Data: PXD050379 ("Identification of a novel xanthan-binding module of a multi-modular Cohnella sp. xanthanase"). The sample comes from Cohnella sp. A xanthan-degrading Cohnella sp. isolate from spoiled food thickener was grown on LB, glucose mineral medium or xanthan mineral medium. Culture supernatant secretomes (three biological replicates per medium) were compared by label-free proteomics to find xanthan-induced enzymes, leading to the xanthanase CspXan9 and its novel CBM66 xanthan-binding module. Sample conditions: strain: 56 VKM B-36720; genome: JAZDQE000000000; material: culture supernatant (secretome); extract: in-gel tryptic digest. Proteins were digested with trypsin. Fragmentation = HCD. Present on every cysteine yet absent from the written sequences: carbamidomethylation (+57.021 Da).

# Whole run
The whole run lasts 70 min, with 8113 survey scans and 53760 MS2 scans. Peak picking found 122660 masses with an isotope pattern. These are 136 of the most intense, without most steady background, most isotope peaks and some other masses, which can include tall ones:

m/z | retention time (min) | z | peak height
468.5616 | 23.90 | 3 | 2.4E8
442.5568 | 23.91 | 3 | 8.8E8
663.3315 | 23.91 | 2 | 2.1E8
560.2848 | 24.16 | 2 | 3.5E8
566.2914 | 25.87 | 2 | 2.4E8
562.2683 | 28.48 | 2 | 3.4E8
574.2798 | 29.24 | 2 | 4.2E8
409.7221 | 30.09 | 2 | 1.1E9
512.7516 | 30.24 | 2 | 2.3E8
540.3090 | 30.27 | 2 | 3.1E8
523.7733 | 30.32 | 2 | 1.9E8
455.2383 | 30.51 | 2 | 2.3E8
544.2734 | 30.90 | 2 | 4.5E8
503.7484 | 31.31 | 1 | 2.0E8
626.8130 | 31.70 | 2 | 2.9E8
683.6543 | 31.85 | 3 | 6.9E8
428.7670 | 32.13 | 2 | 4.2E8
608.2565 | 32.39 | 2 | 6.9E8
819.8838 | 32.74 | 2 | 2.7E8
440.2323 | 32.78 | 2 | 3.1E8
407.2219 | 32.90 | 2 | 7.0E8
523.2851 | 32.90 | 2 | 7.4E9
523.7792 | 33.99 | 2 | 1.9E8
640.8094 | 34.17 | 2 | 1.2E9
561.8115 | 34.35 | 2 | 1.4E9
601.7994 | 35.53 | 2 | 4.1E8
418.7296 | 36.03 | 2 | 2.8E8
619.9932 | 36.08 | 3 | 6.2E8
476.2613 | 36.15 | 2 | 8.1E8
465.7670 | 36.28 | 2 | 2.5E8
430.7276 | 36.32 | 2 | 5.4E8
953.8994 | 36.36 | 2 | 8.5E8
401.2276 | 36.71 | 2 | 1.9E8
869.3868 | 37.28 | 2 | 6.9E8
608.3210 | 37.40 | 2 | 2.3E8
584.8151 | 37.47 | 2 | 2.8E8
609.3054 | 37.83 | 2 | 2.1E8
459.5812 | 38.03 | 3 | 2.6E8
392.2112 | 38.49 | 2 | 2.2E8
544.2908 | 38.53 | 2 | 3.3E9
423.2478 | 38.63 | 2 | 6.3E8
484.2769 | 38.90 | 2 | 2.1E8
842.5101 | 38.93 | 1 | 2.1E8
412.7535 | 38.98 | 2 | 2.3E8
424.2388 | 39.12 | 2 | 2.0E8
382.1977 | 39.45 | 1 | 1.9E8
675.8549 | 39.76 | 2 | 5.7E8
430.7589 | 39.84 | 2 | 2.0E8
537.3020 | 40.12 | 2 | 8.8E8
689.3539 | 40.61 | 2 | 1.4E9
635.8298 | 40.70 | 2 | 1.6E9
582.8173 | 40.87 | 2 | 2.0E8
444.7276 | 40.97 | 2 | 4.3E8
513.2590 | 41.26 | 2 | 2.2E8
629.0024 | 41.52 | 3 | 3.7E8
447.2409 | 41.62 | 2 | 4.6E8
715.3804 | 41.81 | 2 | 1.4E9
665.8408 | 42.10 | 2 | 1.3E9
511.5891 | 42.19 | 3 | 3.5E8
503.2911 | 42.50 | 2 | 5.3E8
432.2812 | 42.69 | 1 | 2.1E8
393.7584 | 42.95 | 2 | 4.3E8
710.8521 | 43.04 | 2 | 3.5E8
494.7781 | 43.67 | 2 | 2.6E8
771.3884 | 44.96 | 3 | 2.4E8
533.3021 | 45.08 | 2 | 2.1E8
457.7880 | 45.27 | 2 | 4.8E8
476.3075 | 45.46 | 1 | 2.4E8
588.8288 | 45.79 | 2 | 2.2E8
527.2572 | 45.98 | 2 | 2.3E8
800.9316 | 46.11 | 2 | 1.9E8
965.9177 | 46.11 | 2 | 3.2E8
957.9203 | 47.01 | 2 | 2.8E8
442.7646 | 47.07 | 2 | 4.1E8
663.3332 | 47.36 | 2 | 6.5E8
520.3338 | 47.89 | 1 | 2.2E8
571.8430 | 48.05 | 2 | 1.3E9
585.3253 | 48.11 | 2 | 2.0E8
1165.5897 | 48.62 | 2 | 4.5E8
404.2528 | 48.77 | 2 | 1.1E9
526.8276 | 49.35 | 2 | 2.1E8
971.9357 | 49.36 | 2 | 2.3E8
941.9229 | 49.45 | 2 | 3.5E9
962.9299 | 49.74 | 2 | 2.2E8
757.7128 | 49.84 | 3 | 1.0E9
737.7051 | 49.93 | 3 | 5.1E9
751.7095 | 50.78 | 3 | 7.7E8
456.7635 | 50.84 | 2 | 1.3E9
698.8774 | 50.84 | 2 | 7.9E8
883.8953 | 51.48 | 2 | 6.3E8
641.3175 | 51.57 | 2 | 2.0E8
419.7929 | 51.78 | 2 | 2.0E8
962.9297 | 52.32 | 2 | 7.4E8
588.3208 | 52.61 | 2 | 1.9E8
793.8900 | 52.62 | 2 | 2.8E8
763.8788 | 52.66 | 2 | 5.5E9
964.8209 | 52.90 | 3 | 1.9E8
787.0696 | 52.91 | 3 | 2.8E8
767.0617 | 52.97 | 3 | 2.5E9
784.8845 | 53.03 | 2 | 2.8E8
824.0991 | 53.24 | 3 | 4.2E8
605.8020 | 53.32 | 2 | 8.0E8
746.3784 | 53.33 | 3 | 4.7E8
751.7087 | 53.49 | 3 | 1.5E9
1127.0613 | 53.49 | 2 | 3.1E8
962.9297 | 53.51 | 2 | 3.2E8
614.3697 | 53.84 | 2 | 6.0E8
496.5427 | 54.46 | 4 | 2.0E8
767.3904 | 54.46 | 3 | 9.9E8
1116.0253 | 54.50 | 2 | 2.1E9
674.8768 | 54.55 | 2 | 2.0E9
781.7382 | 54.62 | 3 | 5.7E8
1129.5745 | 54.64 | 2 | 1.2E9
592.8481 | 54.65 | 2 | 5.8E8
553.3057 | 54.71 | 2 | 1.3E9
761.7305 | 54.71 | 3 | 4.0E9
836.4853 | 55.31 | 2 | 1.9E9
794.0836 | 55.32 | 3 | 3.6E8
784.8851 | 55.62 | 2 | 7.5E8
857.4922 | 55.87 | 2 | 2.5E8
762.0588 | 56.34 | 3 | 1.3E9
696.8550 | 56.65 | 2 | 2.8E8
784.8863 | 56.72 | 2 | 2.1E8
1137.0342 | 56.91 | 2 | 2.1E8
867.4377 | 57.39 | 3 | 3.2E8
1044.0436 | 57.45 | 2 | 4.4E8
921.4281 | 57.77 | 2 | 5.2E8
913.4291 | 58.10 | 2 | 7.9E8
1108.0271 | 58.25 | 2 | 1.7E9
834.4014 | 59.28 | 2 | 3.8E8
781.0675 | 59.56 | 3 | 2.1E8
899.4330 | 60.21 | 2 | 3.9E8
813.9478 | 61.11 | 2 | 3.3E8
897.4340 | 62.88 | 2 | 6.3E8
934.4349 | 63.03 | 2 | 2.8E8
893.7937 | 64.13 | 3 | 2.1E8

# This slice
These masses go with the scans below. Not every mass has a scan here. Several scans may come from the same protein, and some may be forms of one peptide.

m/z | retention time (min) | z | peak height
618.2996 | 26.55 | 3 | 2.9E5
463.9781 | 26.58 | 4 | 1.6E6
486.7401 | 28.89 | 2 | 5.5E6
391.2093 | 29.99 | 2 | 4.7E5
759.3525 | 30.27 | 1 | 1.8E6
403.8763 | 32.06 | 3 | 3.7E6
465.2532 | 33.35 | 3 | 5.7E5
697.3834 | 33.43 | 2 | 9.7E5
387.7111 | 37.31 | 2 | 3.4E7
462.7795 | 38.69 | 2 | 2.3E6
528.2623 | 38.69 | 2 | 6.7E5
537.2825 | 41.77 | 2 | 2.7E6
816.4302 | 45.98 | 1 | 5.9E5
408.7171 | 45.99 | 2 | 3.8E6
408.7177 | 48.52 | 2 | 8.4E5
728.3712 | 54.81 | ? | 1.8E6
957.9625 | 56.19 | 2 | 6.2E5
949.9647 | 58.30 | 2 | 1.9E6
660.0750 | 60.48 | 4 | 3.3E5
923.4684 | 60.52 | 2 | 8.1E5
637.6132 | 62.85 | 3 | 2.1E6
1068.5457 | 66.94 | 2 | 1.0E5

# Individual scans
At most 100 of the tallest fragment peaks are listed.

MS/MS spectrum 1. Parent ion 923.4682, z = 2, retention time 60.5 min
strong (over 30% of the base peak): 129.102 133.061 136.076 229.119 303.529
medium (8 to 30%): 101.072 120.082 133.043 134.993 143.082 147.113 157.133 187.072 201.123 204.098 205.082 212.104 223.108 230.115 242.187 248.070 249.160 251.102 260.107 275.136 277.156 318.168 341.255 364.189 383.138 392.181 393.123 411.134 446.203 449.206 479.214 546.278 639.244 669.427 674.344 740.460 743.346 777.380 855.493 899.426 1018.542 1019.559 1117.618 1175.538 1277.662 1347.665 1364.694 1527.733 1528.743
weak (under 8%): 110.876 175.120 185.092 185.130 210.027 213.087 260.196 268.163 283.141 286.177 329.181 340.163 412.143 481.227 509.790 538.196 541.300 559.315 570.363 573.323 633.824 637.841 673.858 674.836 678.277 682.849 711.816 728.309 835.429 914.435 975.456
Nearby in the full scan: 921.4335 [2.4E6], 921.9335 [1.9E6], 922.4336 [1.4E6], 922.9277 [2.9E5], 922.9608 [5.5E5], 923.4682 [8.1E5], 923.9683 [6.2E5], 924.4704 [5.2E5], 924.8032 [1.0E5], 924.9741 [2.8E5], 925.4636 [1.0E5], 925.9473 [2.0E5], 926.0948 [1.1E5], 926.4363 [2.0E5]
Identified fragments:
* 205.082 = y2
* 318.168 = y3
* 481.227 = y4
* 242.187 = b2
* 341.255 = b3
* 570.363 = b5
* 669.427 = b6
* 740.460 = b7
* 855.493 = b8
* 1018.542 = b9
* 509.790 = b9++
* 1117.618 = b10
* 559.315 = b10++
* 1277.662 = b11
* 1364.694 = b12
* 682.849 = b12++
* 1527.733 = b13
* 187.072 = y2-H2O
* 1347.665 = b12-NH3
* 674.344 = b12-NH3++
* 914.435 = p-NH3++
* 329.181 = internal-VTQ
* 364.189 = internal-SYL
* 392.181 = internal-YLD
* 393.123 = internal-CSY-H2O
* 411.134 = internal-CSY
* 449.206 = internal-VADY
* 479.214 = internal-SYLD
* 538.196 = internal-DYVC
* 101.072 = Imm-Q
* 133.043 = Imm-C(cam)
* 136.076 = Imm-Y
* 1528.743 = b13 isotope
Candidate: LKVTQVADYVCSYLDA selected as M+1 0.99

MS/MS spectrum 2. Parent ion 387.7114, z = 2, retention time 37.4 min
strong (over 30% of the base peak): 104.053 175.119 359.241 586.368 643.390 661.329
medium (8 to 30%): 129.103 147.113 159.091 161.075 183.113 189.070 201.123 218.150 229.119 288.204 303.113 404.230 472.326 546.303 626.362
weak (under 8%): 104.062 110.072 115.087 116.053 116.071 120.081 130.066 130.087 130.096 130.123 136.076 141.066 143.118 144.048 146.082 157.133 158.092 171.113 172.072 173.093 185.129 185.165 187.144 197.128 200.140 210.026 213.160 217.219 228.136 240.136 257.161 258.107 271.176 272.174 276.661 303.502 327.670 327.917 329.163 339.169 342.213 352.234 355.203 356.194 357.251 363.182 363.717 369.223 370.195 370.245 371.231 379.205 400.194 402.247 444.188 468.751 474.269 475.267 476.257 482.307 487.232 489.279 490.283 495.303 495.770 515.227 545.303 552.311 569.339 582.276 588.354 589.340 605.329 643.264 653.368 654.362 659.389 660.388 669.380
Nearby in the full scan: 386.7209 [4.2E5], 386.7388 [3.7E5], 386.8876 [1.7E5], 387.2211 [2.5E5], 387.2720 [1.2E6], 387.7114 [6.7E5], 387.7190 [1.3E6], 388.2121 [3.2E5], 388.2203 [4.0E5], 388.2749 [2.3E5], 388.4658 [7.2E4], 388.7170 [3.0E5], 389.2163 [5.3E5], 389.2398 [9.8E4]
Identified fragments:
* 147.113 = y1
* 218.150 = y2
* 404.230 = y3
* 475.267 = y4
* 546.303 = y5
* 659.389 = y6
* 229.119 = b2
* 129.103 = y1-H2O
* 130.087 = y1-NH3
* 200.140 = y2-H2O
* 201.123 = a2
* 159.091 = Imm-W
Candidate: DIAAWAK 0.55; alternatively DIWAAAK 0.35
The evidence is split between these peptides.
Further peaks fit a co-eluting peptide: MGNLAIR/2 at m/z 387.72, with y1 175.119, b2 189.070, y2 288.204, b3 303.113, y3 359.241, y4 472.326, b5 487.232, y5 586.368, y6 643.390

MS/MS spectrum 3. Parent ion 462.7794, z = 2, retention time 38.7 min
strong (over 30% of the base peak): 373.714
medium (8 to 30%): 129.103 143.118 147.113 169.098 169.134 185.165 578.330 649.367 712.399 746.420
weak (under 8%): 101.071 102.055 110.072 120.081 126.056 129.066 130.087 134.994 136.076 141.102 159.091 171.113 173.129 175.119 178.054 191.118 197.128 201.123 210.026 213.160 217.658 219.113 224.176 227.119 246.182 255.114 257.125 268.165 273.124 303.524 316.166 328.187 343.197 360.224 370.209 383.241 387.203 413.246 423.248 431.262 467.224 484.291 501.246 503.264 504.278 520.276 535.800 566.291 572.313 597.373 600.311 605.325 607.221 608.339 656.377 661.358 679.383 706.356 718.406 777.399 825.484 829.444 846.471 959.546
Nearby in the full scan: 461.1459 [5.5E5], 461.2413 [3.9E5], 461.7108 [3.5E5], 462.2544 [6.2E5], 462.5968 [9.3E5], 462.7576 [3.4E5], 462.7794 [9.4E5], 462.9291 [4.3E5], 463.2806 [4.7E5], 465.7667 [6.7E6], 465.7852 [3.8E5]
Identified fragments:
* 147.113 = y1
* 246.182 = y2
* 383.241 = y3
* 484.291 = y4
* 597.373 = y5
* 712.399 = y6
* 825.484 = y7
* 413.246 = y7++
* 213.160 = b2
* 328.187 = b3
* 679.383 = b6
* 129.103 = y1-H2O
* 130.087 = y1-NH3
* 185.165 = a2
* 110.072 = Imm-H
Candidate: VLDLTHVK 0.99

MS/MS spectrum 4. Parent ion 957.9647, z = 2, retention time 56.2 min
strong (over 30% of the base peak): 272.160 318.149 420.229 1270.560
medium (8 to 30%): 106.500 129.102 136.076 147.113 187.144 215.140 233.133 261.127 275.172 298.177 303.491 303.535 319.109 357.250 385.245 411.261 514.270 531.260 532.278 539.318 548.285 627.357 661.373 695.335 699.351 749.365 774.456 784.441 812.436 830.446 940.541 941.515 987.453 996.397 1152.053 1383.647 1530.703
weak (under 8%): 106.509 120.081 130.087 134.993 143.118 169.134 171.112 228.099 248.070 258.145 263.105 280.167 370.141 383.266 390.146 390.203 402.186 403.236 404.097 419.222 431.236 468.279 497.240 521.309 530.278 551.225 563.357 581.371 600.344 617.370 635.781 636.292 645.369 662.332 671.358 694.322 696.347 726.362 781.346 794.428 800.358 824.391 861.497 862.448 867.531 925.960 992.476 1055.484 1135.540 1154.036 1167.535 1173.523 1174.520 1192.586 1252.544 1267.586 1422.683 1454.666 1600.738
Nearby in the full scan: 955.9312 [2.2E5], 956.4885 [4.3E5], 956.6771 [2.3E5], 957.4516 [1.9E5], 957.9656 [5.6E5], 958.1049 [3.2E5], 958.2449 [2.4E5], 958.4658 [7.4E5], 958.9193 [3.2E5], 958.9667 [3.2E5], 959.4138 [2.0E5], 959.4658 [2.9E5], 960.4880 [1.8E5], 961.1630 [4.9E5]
Identified fragments:
* 147.113 = y1
* 275.172 = y2
* 390.203 = y3
* 695.335 = y6
* 824.391 = y7
* 987.453 = y8
* 1173.523 = y10
* 1270.560 = y11
* 635.781 = y11++
* 1383.647 = y12
* 1530.703 = y13
* 215.140 = b2
* 272.160 = b3
* 385.245 = b4
* 532.278 = b5
* 645.369 = b6
* 129.102 = y1-H2O
* 130.087 = y1-NH3
* 258.145 = y2-NH3
* 1252.544 = y11-H2O
* 468.279 = b5-CH4SO
* 514.270 = b5-H2O
* 581.371 = b6-CH4SO
* 627.357 = b6-H2O
* 187.144 = a2
* 357.250 = a4
* 617.370 = a6
* 925.960 = p-CH4SO++
* 318.149 = internal-GIM[+15.9949]
* 431.236 = internal-LGIM[+15.9949]
* 120.081 = Imm-F
* 136.076 = Imm-Y
* 1174.520 = y10 isotope
Candidate: TLGIM[+15.9949]LPGEYEFGTDQK 0.99

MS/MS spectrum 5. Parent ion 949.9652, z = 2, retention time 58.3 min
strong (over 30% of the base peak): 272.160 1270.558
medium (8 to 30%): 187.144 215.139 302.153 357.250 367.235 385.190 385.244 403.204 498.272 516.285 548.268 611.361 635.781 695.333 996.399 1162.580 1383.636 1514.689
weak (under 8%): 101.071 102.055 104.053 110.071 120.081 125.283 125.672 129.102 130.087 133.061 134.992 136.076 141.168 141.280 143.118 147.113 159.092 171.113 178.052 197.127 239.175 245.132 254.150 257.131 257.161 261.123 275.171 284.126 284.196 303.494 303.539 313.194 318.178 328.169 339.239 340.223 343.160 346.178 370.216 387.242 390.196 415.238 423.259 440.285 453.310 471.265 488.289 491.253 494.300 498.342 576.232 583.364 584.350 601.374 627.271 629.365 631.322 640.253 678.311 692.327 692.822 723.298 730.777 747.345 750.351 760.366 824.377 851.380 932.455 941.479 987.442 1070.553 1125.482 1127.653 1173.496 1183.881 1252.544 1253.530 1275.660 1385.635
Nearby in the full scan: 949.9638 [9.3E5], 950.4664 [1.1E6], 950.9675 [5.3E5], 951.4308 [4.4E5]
Compared with scan 4, the neutral mass is about 16.00 Da lighter. Shared peaks include scan 4's y2, y3, y6, y7, y8, y11, y11++ and y12. Shifted by that mass: that scan's b5 to 516.285, b6 to 629.365, y13 to 1514.689.
Identified fragments:
* 147.113 = y1
* 275.171 = y2
* 390.196 = y3
* 491.253 = y4
* 548.268 = y5
* 695.333 = y6
* 824.377 = y7
* 987.442 = y8
* 1173.496 = y10
* 1270.558 = y11
* 635.781 = y11++
* 1383.636 = y12
* 692.327 = y12++
* 1514.689 = y13
* 215.139 = b2
* 272.160 = b3
* 385.244 = b4
* 516.285 = b5
* 629.365 = b6
* 129.102 = y1-H2O
* 130.087 = y1-NH3
* 257.161 = y2-H2O
* 678.311 = y6-NH3
* 1252.544 = y11-H2O
* 1253.530 = y11-NH3
* 627.271 = y11-NH3++
* 197.127 = b2-H2O
* 254.150 = b3-H2O
* 367.235 = b4-H2O
* 498.272 = b5-H2O
* 611.361 = b6-H2O
* 187.144 = a2
* 357.250 = a4
* 488.289 = a5
* 601.374 = a6
* 143.118 = internal-LG-CO
* 171.113 = internal-LG
* 245.132 = internal-IM
* 284.126 = internal-PGE
* 284.196 = internal-LGI
* 302.153 = internal-GIM
* 415.238 = internal-LGIM
* 576.232 = internal-PGEYE
* 723.298 = internal-PGEYEF
* 101.071 = Imm-Q
* 102.055 = Imm-E
* 104.053 = Imm-M
* 120.081 = Imm-F
* 136.076 = Imm-Y
Candidate: TLGIMLPGEYEFGTDQK 0.99

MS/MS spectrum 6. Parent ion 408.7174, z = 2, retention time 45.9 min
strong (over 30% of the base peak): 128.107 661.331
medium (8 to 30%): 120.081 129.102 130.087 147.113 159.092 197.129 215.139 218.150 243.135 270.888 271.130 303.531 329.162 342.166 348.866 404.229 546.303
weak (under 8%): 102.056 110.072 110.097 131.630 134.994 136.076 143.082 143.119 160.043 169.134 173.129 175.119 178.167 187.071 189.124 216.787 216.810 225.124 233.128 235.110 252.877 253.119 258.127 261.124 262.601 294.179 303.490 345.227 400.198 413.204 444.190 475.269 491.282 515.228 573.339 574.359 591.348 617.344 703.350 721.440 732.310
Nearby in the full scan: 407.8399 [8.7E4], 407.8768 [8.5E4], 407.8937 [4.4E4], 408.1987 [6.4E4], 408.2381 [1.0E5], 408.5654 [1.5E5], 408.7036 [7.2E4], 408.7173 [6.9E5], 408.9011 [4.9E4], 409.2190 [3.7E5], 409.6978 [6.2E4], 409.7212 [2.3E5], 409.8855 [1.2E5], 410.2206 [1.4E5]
Identified fragments:
* 147.113 = y1
* 218.150 = y2
* 404.229 = y3
* 475.269 = y4
* 546.303 = y5
* 271.130 = b2
* 342.166 = b3
* 413.204 = b4
* 129.102 = y1-H2O
* 130.087 = y1-NH3
* 253.119 = b2-H2O
* 243.135 = a2
* 329.162 = internal-AAW
* 400.198 = internal-AAWA
* 159.092 = Imm-W
Candidate: [+42.0106]-DIAAWAK 0.85

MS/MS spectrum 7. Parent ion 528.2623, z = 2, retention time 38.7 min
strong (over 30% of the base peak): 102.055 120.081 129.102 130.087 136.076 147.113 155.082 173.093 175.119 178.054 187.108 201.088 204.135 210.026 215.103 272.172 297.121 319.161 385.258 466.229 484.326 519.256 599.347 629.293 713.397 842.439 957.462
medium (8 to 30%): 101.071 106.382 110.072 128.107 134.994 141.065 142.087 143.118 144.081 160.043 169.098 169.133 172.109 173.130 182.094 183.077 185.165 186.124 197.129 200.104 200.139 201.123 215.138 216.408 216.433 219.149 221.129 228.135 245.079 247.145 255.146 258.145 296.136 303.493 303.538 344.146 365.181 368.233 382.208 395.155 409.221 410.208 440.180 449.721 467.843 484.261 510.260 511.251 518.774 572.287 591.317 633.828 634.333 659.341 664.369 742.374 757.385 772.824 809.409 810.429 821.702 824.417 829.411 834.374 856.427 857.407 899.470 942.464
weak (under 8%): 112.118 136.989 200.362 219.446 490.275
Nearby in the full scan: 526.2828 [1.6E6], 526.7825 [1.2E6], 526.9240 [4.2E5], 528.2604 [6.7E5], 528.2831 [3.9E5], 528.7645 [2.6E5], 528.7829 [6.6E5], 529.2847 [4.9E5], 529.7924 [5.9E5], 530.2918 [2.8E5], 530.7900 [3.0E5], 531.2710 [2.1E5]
Identified fragments:
* 147.113 = y1
* 204.135 = y2
* 319.161 = y3
* 466.229 = y4
* 629.293 = y5
* 742.374 = y6
* 856.427 = y7
* 200.104 = b2
* 129.102 = y1-H2O
* 130.087 = y1-NH3
* 186.124 = y2-H2O
* 187.108 = y2-NH3
* 182.094 = b2-H2O
* 183.077 = b2-NH3
* 296.136 = b3-H2O
* 297.121 = b3-NH3
* 409.221 = b4-H2O
* 410.208 = b4-NH3
* 572.287 = b5-H2O
* 834.374 = b7-H2O
* 101.071 = a1
* 172.109 = a2
* 519.256 = p-H2O++
* 120.081 = Imm-F
* 136.076 = Imm-Y
Candidate: QANIYFDGK 0.99

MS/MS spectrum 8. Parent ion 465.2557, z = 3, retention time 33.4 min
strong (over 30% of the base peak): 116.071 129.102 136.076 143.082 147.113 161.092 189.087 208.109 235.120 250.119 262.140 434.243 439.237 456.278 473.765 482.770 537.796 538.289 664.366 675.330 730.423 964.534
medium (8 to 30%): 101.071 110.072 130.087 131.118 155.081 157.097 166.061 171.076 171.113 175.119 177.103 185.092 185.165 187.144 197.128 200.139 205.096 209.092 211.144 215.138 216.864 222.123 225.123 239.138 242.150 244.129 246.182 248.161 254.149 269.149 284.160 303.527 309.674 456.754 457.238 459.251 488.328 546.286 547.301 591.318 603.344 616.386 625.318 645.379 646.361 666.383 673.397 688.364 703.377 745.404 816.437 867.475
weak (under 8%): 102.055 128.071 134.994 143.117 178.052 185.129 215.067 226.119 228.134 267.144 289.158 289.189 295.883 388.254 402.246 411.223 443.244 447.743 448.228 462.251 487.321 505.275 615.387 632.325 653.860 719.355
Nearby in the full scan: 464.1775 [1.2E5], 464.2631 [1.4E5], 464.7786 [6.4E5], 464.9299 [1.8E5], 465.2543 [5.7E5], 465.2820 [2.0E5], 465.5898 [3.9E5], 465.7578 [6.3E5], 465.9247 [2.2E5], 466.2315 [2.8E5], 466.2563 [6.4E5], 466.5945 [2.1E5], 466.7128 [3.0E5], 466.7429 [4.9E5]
Identified fragments:
* 175.119 = y1
* 289.158 = y2
* 402.246 = y3
* 616.386 = y5
* 673.397 = y6
* 730.423 = y7
* 867.475 = y8
* 434.243 = y8++
* 964.534 = y9
* 482.770 = y9++
* 603.344 = y11++
* 653.860 = y12++
* 189.087 = b2
* 473.765 = y9-H2O++
* 537.796 = y10-H2O++
* 538.289 = y10-NH3++
* 171.076 = b2-H2O
* 284.160 = b3-H2O
* 161.092 = a2
* 459.251 = p-H2O+++
* 101.071 = Imm-Q
* 110.072 = Imm-H
Candidate: STIQPHGGTLINR 0.99

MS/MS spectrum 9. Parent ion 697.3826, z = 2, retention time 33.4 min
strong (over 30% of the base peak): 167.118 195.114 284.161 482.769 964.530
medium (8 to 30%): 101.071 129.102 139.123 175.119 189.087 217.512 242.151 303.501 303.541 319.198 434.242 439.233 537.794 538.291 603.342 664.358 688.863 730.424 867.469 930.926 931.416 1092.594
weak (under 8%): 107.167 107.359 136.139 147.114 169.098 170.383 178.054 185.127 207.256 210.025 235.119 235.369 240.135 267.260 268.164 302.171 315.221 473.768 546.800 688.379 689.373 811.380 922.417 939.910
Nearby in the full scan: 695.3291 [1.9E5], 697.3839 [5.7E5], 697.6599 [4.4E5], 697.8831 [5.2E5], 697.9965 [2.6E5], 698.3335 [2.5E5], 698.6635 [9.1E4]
The same neutral mass as scan 8, in a different charge state and at about the same time. Recurring here: that scan's b2, y1, y7, y8, y8++, y9, y9++ and y11++.
Identified fragments:
* 175.119 = y1
* 730.424 = y7
* 867.469 = y8
* 434.242 = y8++
* 964.530 = y9
* 482.769 = y9++
* 1092.594 = y10
* 546.800 = y10++
* 603.342 = y11++
* 189.087 = b2
* 302.171 = b3
* 473.768 = y9-H2O++
* 537.794 = y10-H2O++
* 538.291 = y10-NH3++
* 284.161 = b3-H2O
* 688.379 = p-H2O++
* 688.863 = p-NH3++
* 235.119 = internal-PH
* 242.151 = internal-IQ
* 101.071 = Imm-Q
Candidate: STIQPHGGTLINR 0.99

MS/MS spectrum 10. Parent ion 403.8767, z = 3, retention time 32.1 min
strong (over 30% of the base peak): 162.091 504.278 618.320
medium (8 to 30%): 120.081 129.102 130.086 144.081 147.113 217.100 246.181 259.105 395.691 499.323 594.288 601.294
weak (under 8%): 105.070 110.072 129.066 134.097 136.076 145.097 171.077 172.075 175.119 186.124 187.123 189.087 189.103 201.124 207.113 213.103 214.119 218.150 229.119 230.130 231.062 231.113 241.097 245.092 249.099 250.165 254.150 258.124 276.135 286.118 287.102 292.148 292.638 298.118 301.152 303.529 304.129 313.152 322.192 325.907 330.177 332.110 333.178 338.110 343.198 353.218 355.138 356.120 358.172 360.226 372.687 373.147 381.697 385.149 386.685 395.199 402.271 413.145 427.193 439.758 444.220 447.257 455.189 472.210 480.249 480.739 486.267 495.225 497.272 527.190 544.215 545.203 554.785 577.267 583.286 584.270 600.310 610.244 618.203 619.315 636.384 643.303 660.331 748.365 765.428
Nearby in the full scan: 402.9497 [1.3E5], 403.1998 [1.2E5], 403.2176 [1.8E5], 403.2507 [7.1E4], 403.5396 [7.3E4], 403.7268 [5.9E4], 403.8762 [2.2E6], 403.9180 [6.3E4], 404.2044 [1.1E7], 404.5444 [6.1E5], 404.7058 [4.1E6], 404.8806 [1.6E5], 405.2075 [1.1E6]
Identified fragments:
* 147.113 = y1
* 246.181 = y2
* 402.271 = y4
* 499.323 = y5
* 250.165 = y5++
* 636.384 = y6
* 765.428 = y7
* 439.758 = y8++
* 497.272 = y9++
* 554.785 = y10++
* 332.110 = b3
* 129.102 = y1-H2O
* 130.086 = y1-NH3
* 189.087 = a2
* 110.072 = Imm-H
Candidate: TDDLEHPGVVK 0.75; alternatively TDDIEHPGVVK 0.15
Mass alone cannot separate the I and L versions.

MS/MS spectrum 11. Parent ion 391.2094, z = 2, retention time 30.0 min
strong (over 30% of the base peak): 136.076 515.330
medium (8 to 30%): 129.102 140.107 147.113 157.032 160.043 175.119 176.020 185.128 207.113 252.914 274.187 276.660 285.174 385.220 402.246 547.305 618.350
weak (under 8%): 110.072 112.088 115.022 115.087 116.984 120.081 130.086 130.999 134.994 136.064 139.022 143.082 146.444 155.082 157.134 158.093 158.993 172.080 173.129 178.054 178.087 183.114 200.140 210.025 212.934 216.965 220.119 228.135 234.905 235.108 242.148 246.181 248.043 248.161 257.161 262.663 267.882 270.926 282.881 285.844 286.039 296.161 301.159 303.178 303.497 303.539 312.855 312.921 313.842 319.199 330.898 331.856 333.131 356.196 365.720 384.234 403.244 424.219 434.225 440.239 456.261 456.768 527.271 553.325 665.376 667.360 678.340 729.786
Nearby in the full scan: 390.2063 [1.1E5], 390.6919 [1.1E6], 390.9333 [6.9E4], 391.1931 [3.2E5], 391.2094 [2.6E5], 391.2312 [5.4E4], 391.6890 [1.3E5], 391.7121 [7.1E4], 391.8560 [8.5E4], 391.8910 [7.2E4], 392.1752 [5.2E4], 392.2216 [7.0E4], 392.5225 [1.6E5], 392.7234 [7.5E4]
Identified fragments:
* 147.113 = y1
* 248.161 = y2
* 319.199 = y3
* 434.225 = y4
* 547.305 = y5
* 618.350 = y6
* 235.108 = b2
* 129.102 = y1-H2O
* 130.086 = y1-NH3
* 207.113 = a2
* 136.076 = Imm-Y
Candidate: YAIDATK 0.99

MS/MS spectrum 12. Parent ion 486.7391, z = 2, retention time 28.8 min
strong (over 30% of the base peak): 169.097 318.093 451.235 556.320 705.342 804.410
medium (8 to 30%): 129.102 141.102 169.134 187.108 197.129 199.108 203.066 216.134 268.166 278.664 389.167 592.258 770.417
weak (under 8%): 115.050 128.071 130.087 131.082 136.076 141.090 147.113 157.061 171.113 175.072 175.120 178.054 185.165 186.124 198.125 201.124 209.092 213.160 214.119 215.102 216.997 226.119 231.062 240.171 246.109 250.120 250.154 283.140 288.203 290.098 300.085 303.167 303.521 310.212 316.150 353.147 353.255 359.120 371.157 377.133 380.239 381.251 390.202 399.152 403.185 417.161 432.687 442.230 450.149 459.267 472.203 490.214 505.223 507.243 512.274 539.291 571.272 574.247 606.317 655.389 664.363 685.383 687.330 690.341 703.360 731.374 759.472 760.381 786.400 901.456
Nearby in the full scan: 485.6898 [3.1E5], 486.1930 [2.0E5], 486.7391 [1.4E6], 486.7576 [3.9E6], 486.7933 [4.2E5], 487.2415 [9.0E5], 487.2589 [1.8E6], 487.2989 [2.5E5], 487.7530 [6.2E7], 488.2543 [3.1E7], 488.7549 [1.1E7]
Identified fragments:
* 175.120 = y1
* 459.267 = y4
* 556.320 = y5
* 278.664 = y5++
* 655.389 = y6
* 770.417 = y7
* 203.066 = b2
* 318.093 = b3
* 417.161 = b4
* 539.291 = y5-NH3
* 300.085 = b3-H2O
* 399.152 = b4-H2O
* 175.072 = a2
* 290.098 = a3
* 389.167 = a4
* 268.166 = internal-VPA
* 283.140 = internal-PAN
Candidate: SDDVPANVR 0.90

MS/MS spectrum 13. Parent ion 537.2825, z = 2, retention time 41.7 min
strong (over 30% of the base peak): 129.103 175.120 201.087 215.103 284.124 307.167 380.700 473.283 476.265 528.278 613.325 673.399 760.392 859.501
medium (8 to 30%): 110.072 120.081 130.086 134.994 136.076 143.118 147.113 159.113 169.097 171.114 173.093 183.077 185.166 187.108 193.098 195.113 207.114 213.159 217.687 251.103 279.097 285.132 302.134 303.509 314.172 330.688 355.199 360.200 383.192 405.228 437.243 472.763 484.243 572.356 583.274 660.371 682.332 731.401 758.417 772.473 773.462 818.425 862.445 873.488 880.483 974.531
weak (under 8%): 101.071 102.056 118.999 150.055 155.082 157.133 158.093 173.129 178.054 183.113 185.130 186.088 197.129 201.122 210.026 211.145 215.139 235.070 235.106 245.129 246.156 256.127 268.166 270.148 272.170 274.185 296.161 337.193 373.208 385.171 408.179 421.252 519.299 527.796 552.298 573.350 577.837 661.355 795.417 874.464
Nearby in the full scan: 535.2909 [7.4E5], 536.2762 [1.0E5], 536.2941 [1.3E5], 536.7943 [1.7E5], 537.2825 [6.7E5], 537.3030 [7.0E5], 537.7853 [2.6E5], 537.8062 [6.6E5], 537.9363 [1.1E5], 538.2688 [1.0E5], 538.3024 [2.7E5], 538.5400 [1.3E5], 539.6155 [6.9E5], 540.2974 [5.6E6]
Identified fragments:
* 175.120 = y1
* 274.185 = y2
* 405.228 = y3
* 476.265 = y4
* 613.325 = y5
* 307.167 = y5++
* 760.392 = y6
* 380.700 = y6++
* 873.488 = y7
* 437.243 = y7++
* 472.763 = y8++
* 201.087 = b2
* 314.172 = b3
* 158.093 = y1-NH3
* 183.077 = b2-H2O
* 296.161 = b3-H2O
* 102.056 = a1
* 173.093 = a2
* 528.278 = p-H2O++
* 110.072 = Imm-H
* 120.081 = Imm-F
Candidate: EAIFHAMVR 0.99

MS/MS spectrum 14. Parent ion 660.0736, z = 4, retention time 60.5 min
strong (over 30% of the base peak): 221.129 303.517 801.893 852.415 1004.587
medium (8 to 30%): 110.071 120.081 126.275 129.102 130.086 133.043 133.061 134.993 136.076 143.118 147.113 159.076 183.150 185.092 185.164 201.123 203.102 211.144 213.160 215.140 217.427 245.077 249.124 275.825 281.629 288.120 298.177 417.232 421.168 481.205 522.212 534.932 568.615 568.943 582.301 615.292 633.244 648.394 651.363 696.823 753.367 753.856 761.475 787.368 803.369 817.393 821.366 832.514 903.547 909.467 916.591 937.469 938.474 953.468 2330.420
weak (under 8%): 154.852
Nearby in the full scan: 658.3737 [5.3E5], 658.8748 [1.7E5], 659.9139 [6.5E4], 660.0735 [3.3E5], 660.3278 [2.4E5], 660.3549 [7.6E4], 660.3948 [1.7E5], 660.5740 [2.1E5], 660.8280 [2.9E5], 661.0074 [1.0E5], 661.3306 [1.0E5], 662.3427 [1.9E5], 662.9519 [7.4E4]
Identified fragments:
* 147.113 = y1
* 582.301 = y4
* 953.468 = y7
* 615.292 = y9++
* 696.823 = y10++
* 753.367 = y11++
* 801.893 = y12++
* 534.932 = y12+++
* 852.415 = y13++
* 568.615 = y13+++
* 937.469 = y15++
* 249.124 = b2
* 821.366 = b8
* 129.102 = y1-H2O
* 130.086 = y1-NH3
* 221.129 = a2
* 159.076 = internal-SA
* 183.150 = internal-PL-CO
* 211.144 = internal-PL
* 215.140 = internal-IT
* 245.077 = internal-DE
* 110.071 = Imm-H
* 120.081 = Imm-F
* 133.043 = Imm-C(cam)
* 136.076 = Imm-Y
Candidate: TFSADELGITPLYFEHSFFCKK 0.99
Further peaks fit a co-eluting peptide: TTLTAAITTVLSK/2 at m/z 660.39, with b2 203.102, b4 417.232, y6 648.394, y7 761.475, y8 832.514, y9 903.547

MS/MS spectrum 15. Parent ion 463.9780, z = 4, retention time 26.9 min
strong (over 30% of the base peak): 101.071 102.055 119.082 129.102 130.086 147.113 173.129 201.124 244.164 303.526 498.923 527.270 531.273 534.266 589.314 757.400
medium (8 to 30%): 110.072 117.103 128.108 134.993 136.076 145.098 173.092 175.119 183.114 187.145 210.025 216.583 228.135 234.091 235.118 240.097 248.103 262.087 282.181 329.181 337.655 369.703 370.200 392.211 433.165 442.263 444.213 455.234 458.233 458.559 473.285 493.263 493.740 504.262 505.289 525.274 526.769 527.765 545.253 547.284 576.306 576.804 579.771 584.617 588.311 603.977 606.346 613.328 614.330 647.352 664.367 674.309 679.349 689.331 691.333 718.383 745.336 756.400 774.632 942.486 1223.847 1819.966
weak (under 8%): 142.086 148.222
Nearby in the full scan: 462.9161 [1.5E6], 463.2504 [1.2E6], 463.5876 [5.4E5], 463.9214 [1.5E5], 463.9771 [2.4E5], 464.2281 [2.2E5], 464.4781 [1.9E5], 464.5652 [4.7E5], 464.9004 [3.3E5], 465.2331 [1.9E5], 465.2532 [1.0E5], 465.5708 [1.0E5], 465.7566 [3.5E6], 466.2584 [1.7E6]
Identified fragments:
* 147.113 = y1
* 392.211 = y4
* 606.346 = y6
* 493.263 = y9++
* 329.181 = y9+++
* 679.349 = y12++
* 498.923 = y13+++
* 531.273 = y14+++
* 584.617 = y15+++
* 262.087 = b2
* 129.102 = y1-H2O
* 130.086 = y1-NH3
* 589.314 = y6-NH3
* 613.328 = y11-NH3++
* 234.091 = a2
* 102.055 = Imm-E
* 110.072 = Imm-H
Candidate: TCPHDKEEHLTLSGTK 0.98

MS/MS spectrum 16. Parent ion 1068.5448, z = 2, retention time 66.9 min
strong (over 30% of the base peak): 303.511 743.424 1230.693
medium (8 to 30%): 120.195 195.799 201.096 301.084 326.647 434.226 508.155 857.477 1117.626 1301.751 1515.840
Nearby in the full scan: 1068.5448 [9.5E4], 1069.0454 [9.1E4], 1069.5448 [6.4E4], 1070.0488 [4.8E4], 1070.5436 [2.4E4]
Identified fragments:
* 434.226 = y4
* 743.424 = y7
* 857.477 = y8
* 1117.626 = y10
* 1230.693 = y11
* 1301.751 = y12
* 1515.840 = y14
* 508.155 = b4
Candidate: CAM[+15.9949]EIVDALFLNPLVGETK 0.90

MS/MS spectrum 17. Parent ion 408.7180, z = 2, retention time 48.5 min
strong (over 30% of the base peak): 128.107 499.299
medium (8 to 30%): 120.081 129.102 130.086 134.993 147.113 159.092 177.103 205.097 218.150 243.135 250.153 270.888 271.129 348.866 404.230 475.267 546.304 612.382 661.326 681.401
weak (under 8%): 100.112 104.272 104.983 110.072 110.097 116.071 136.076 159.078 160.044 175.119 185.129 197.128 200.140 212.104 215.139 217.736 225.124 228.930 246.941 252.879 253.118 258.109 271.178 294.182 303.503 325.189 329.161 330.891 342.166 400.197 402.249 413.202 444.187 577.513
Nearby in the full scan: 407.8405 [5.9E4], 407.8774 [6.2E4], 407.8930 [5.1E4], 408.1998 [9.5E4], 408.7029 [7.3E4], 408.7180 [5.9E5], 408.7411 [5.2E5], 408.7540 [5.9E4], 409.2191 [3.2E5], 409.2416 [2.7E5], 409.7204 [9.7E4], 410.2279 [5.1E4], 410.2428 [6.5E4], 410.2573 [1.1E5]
The same precursor as scan 6, but 3 min later. The peaks in common include scan 6's b2, b3, b4, y1, y2, y3, y4 and y5.
Identified fragments:
* 147.113 = y1
* 218.150 = y2
* 404.230 = y3
* 475.267 = y4
* 546.304 = y5
* 271.129 = b2
* 342.166 = b3
* 413.202 = b4
* 129.102 = y1-H2O
* 130.086 = y1-NH3
* 200.140 = y2-H2O
* 253.118 = b2-H2O
* 243.135 = a2
* 329.161 = internal-AAW
* 400.197 = internal-AAWA
* 159.092 = Imm-W
Candidate: [+42.0106]-DIAAWAK 0.85

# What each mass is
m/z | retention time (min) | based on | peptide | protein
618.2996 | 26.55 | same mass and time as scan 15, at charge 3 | TCPHDKEEHLTLSGTK | sat
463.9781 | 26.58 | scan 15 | TCPHDKEEHLTLSGTK | sat
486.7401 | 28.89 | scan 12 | SDDVPANVR | sat
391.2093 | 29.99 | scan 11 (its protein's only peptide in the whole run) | YAIDATK | rfbB (rests on one peptide)
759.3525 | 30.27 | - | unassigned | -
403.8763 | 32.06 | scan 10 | TDDLEHPGVVK (I or L uncertain) | sat
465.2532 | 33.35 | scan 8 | STIQPHGGTLINR | sat
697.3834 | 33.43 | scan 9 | STIQPHGGTLINR | sat
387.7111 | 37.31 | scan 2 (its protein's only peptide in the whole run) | DIAAWAK (uncertain) | S-layer homology domain-containing protein (A0ABT6TJW4), if the peptide is right (rests on one peptide)
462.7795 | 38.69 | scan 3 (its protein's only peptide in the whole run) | VLDLTHVK | Cyclase family protein (A0ABT6TKZ6) (rests on one peptide)
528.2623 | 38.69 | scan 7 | QANIYFDGK | ppnP
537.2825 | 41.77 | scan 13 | EAIFHAMVR | sat
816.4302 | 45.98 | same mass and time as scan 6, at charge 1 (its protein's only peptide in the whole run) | [+42.0106]-DIAAWAK | S-layer homology domain-containing protein (A0ABT6TJW4) (rests on one peptide)
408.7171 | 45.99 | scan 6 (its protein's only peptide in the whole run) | [+42.0106]-DIAAWAK | S-layer homology domain-containing protein (A0ABT6TJW4) (rests on one peptide)
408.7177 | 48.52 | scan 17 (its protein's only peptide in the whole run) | [+42.0106]-DIAAWAK | S-layer homology domain-containing protein (A0ABT6TJW4) (rests on one peptide)
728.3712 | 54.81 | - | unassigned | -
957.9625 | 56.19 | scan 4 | TLGIM[+15.9949]LPGEYEFGTDQK | ppnP
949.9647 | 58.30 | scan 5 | TLGIMLPGEYEFGTDQK | ppnP
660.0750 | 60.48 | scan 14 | TFSADELGITPLYFEHSFFCKK | sat
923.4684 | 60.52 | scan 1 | LKVTQVADYVCSYLDA selected as M+1 | ppnP
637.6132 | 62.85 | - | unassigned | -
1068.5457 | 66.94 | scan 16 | CAM[+15.9949]EIVDALFLNPLVGETK | sat

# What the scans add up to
- Scans 1, 4, 5 and 7: 3 peptides of Pyrimidine/purine nucleoside phosphorylase (ppnP, A0ABT6TK63, Cohnella hashimotonis). These scans cover residues 12-20, 35-51 and 90-105 of its 105 residues.
- Scans 8, 9, 10, 12, 13, 14, 15 and 16: 7 peptides of Sulfate adenylyltransferase (sat, A0ABT6T9I5, Cohnella hashimotonis). These scans cover residues 2-14, 135-145, 210-237, 270-278, 310-331 and 340-355 of its 392 residues.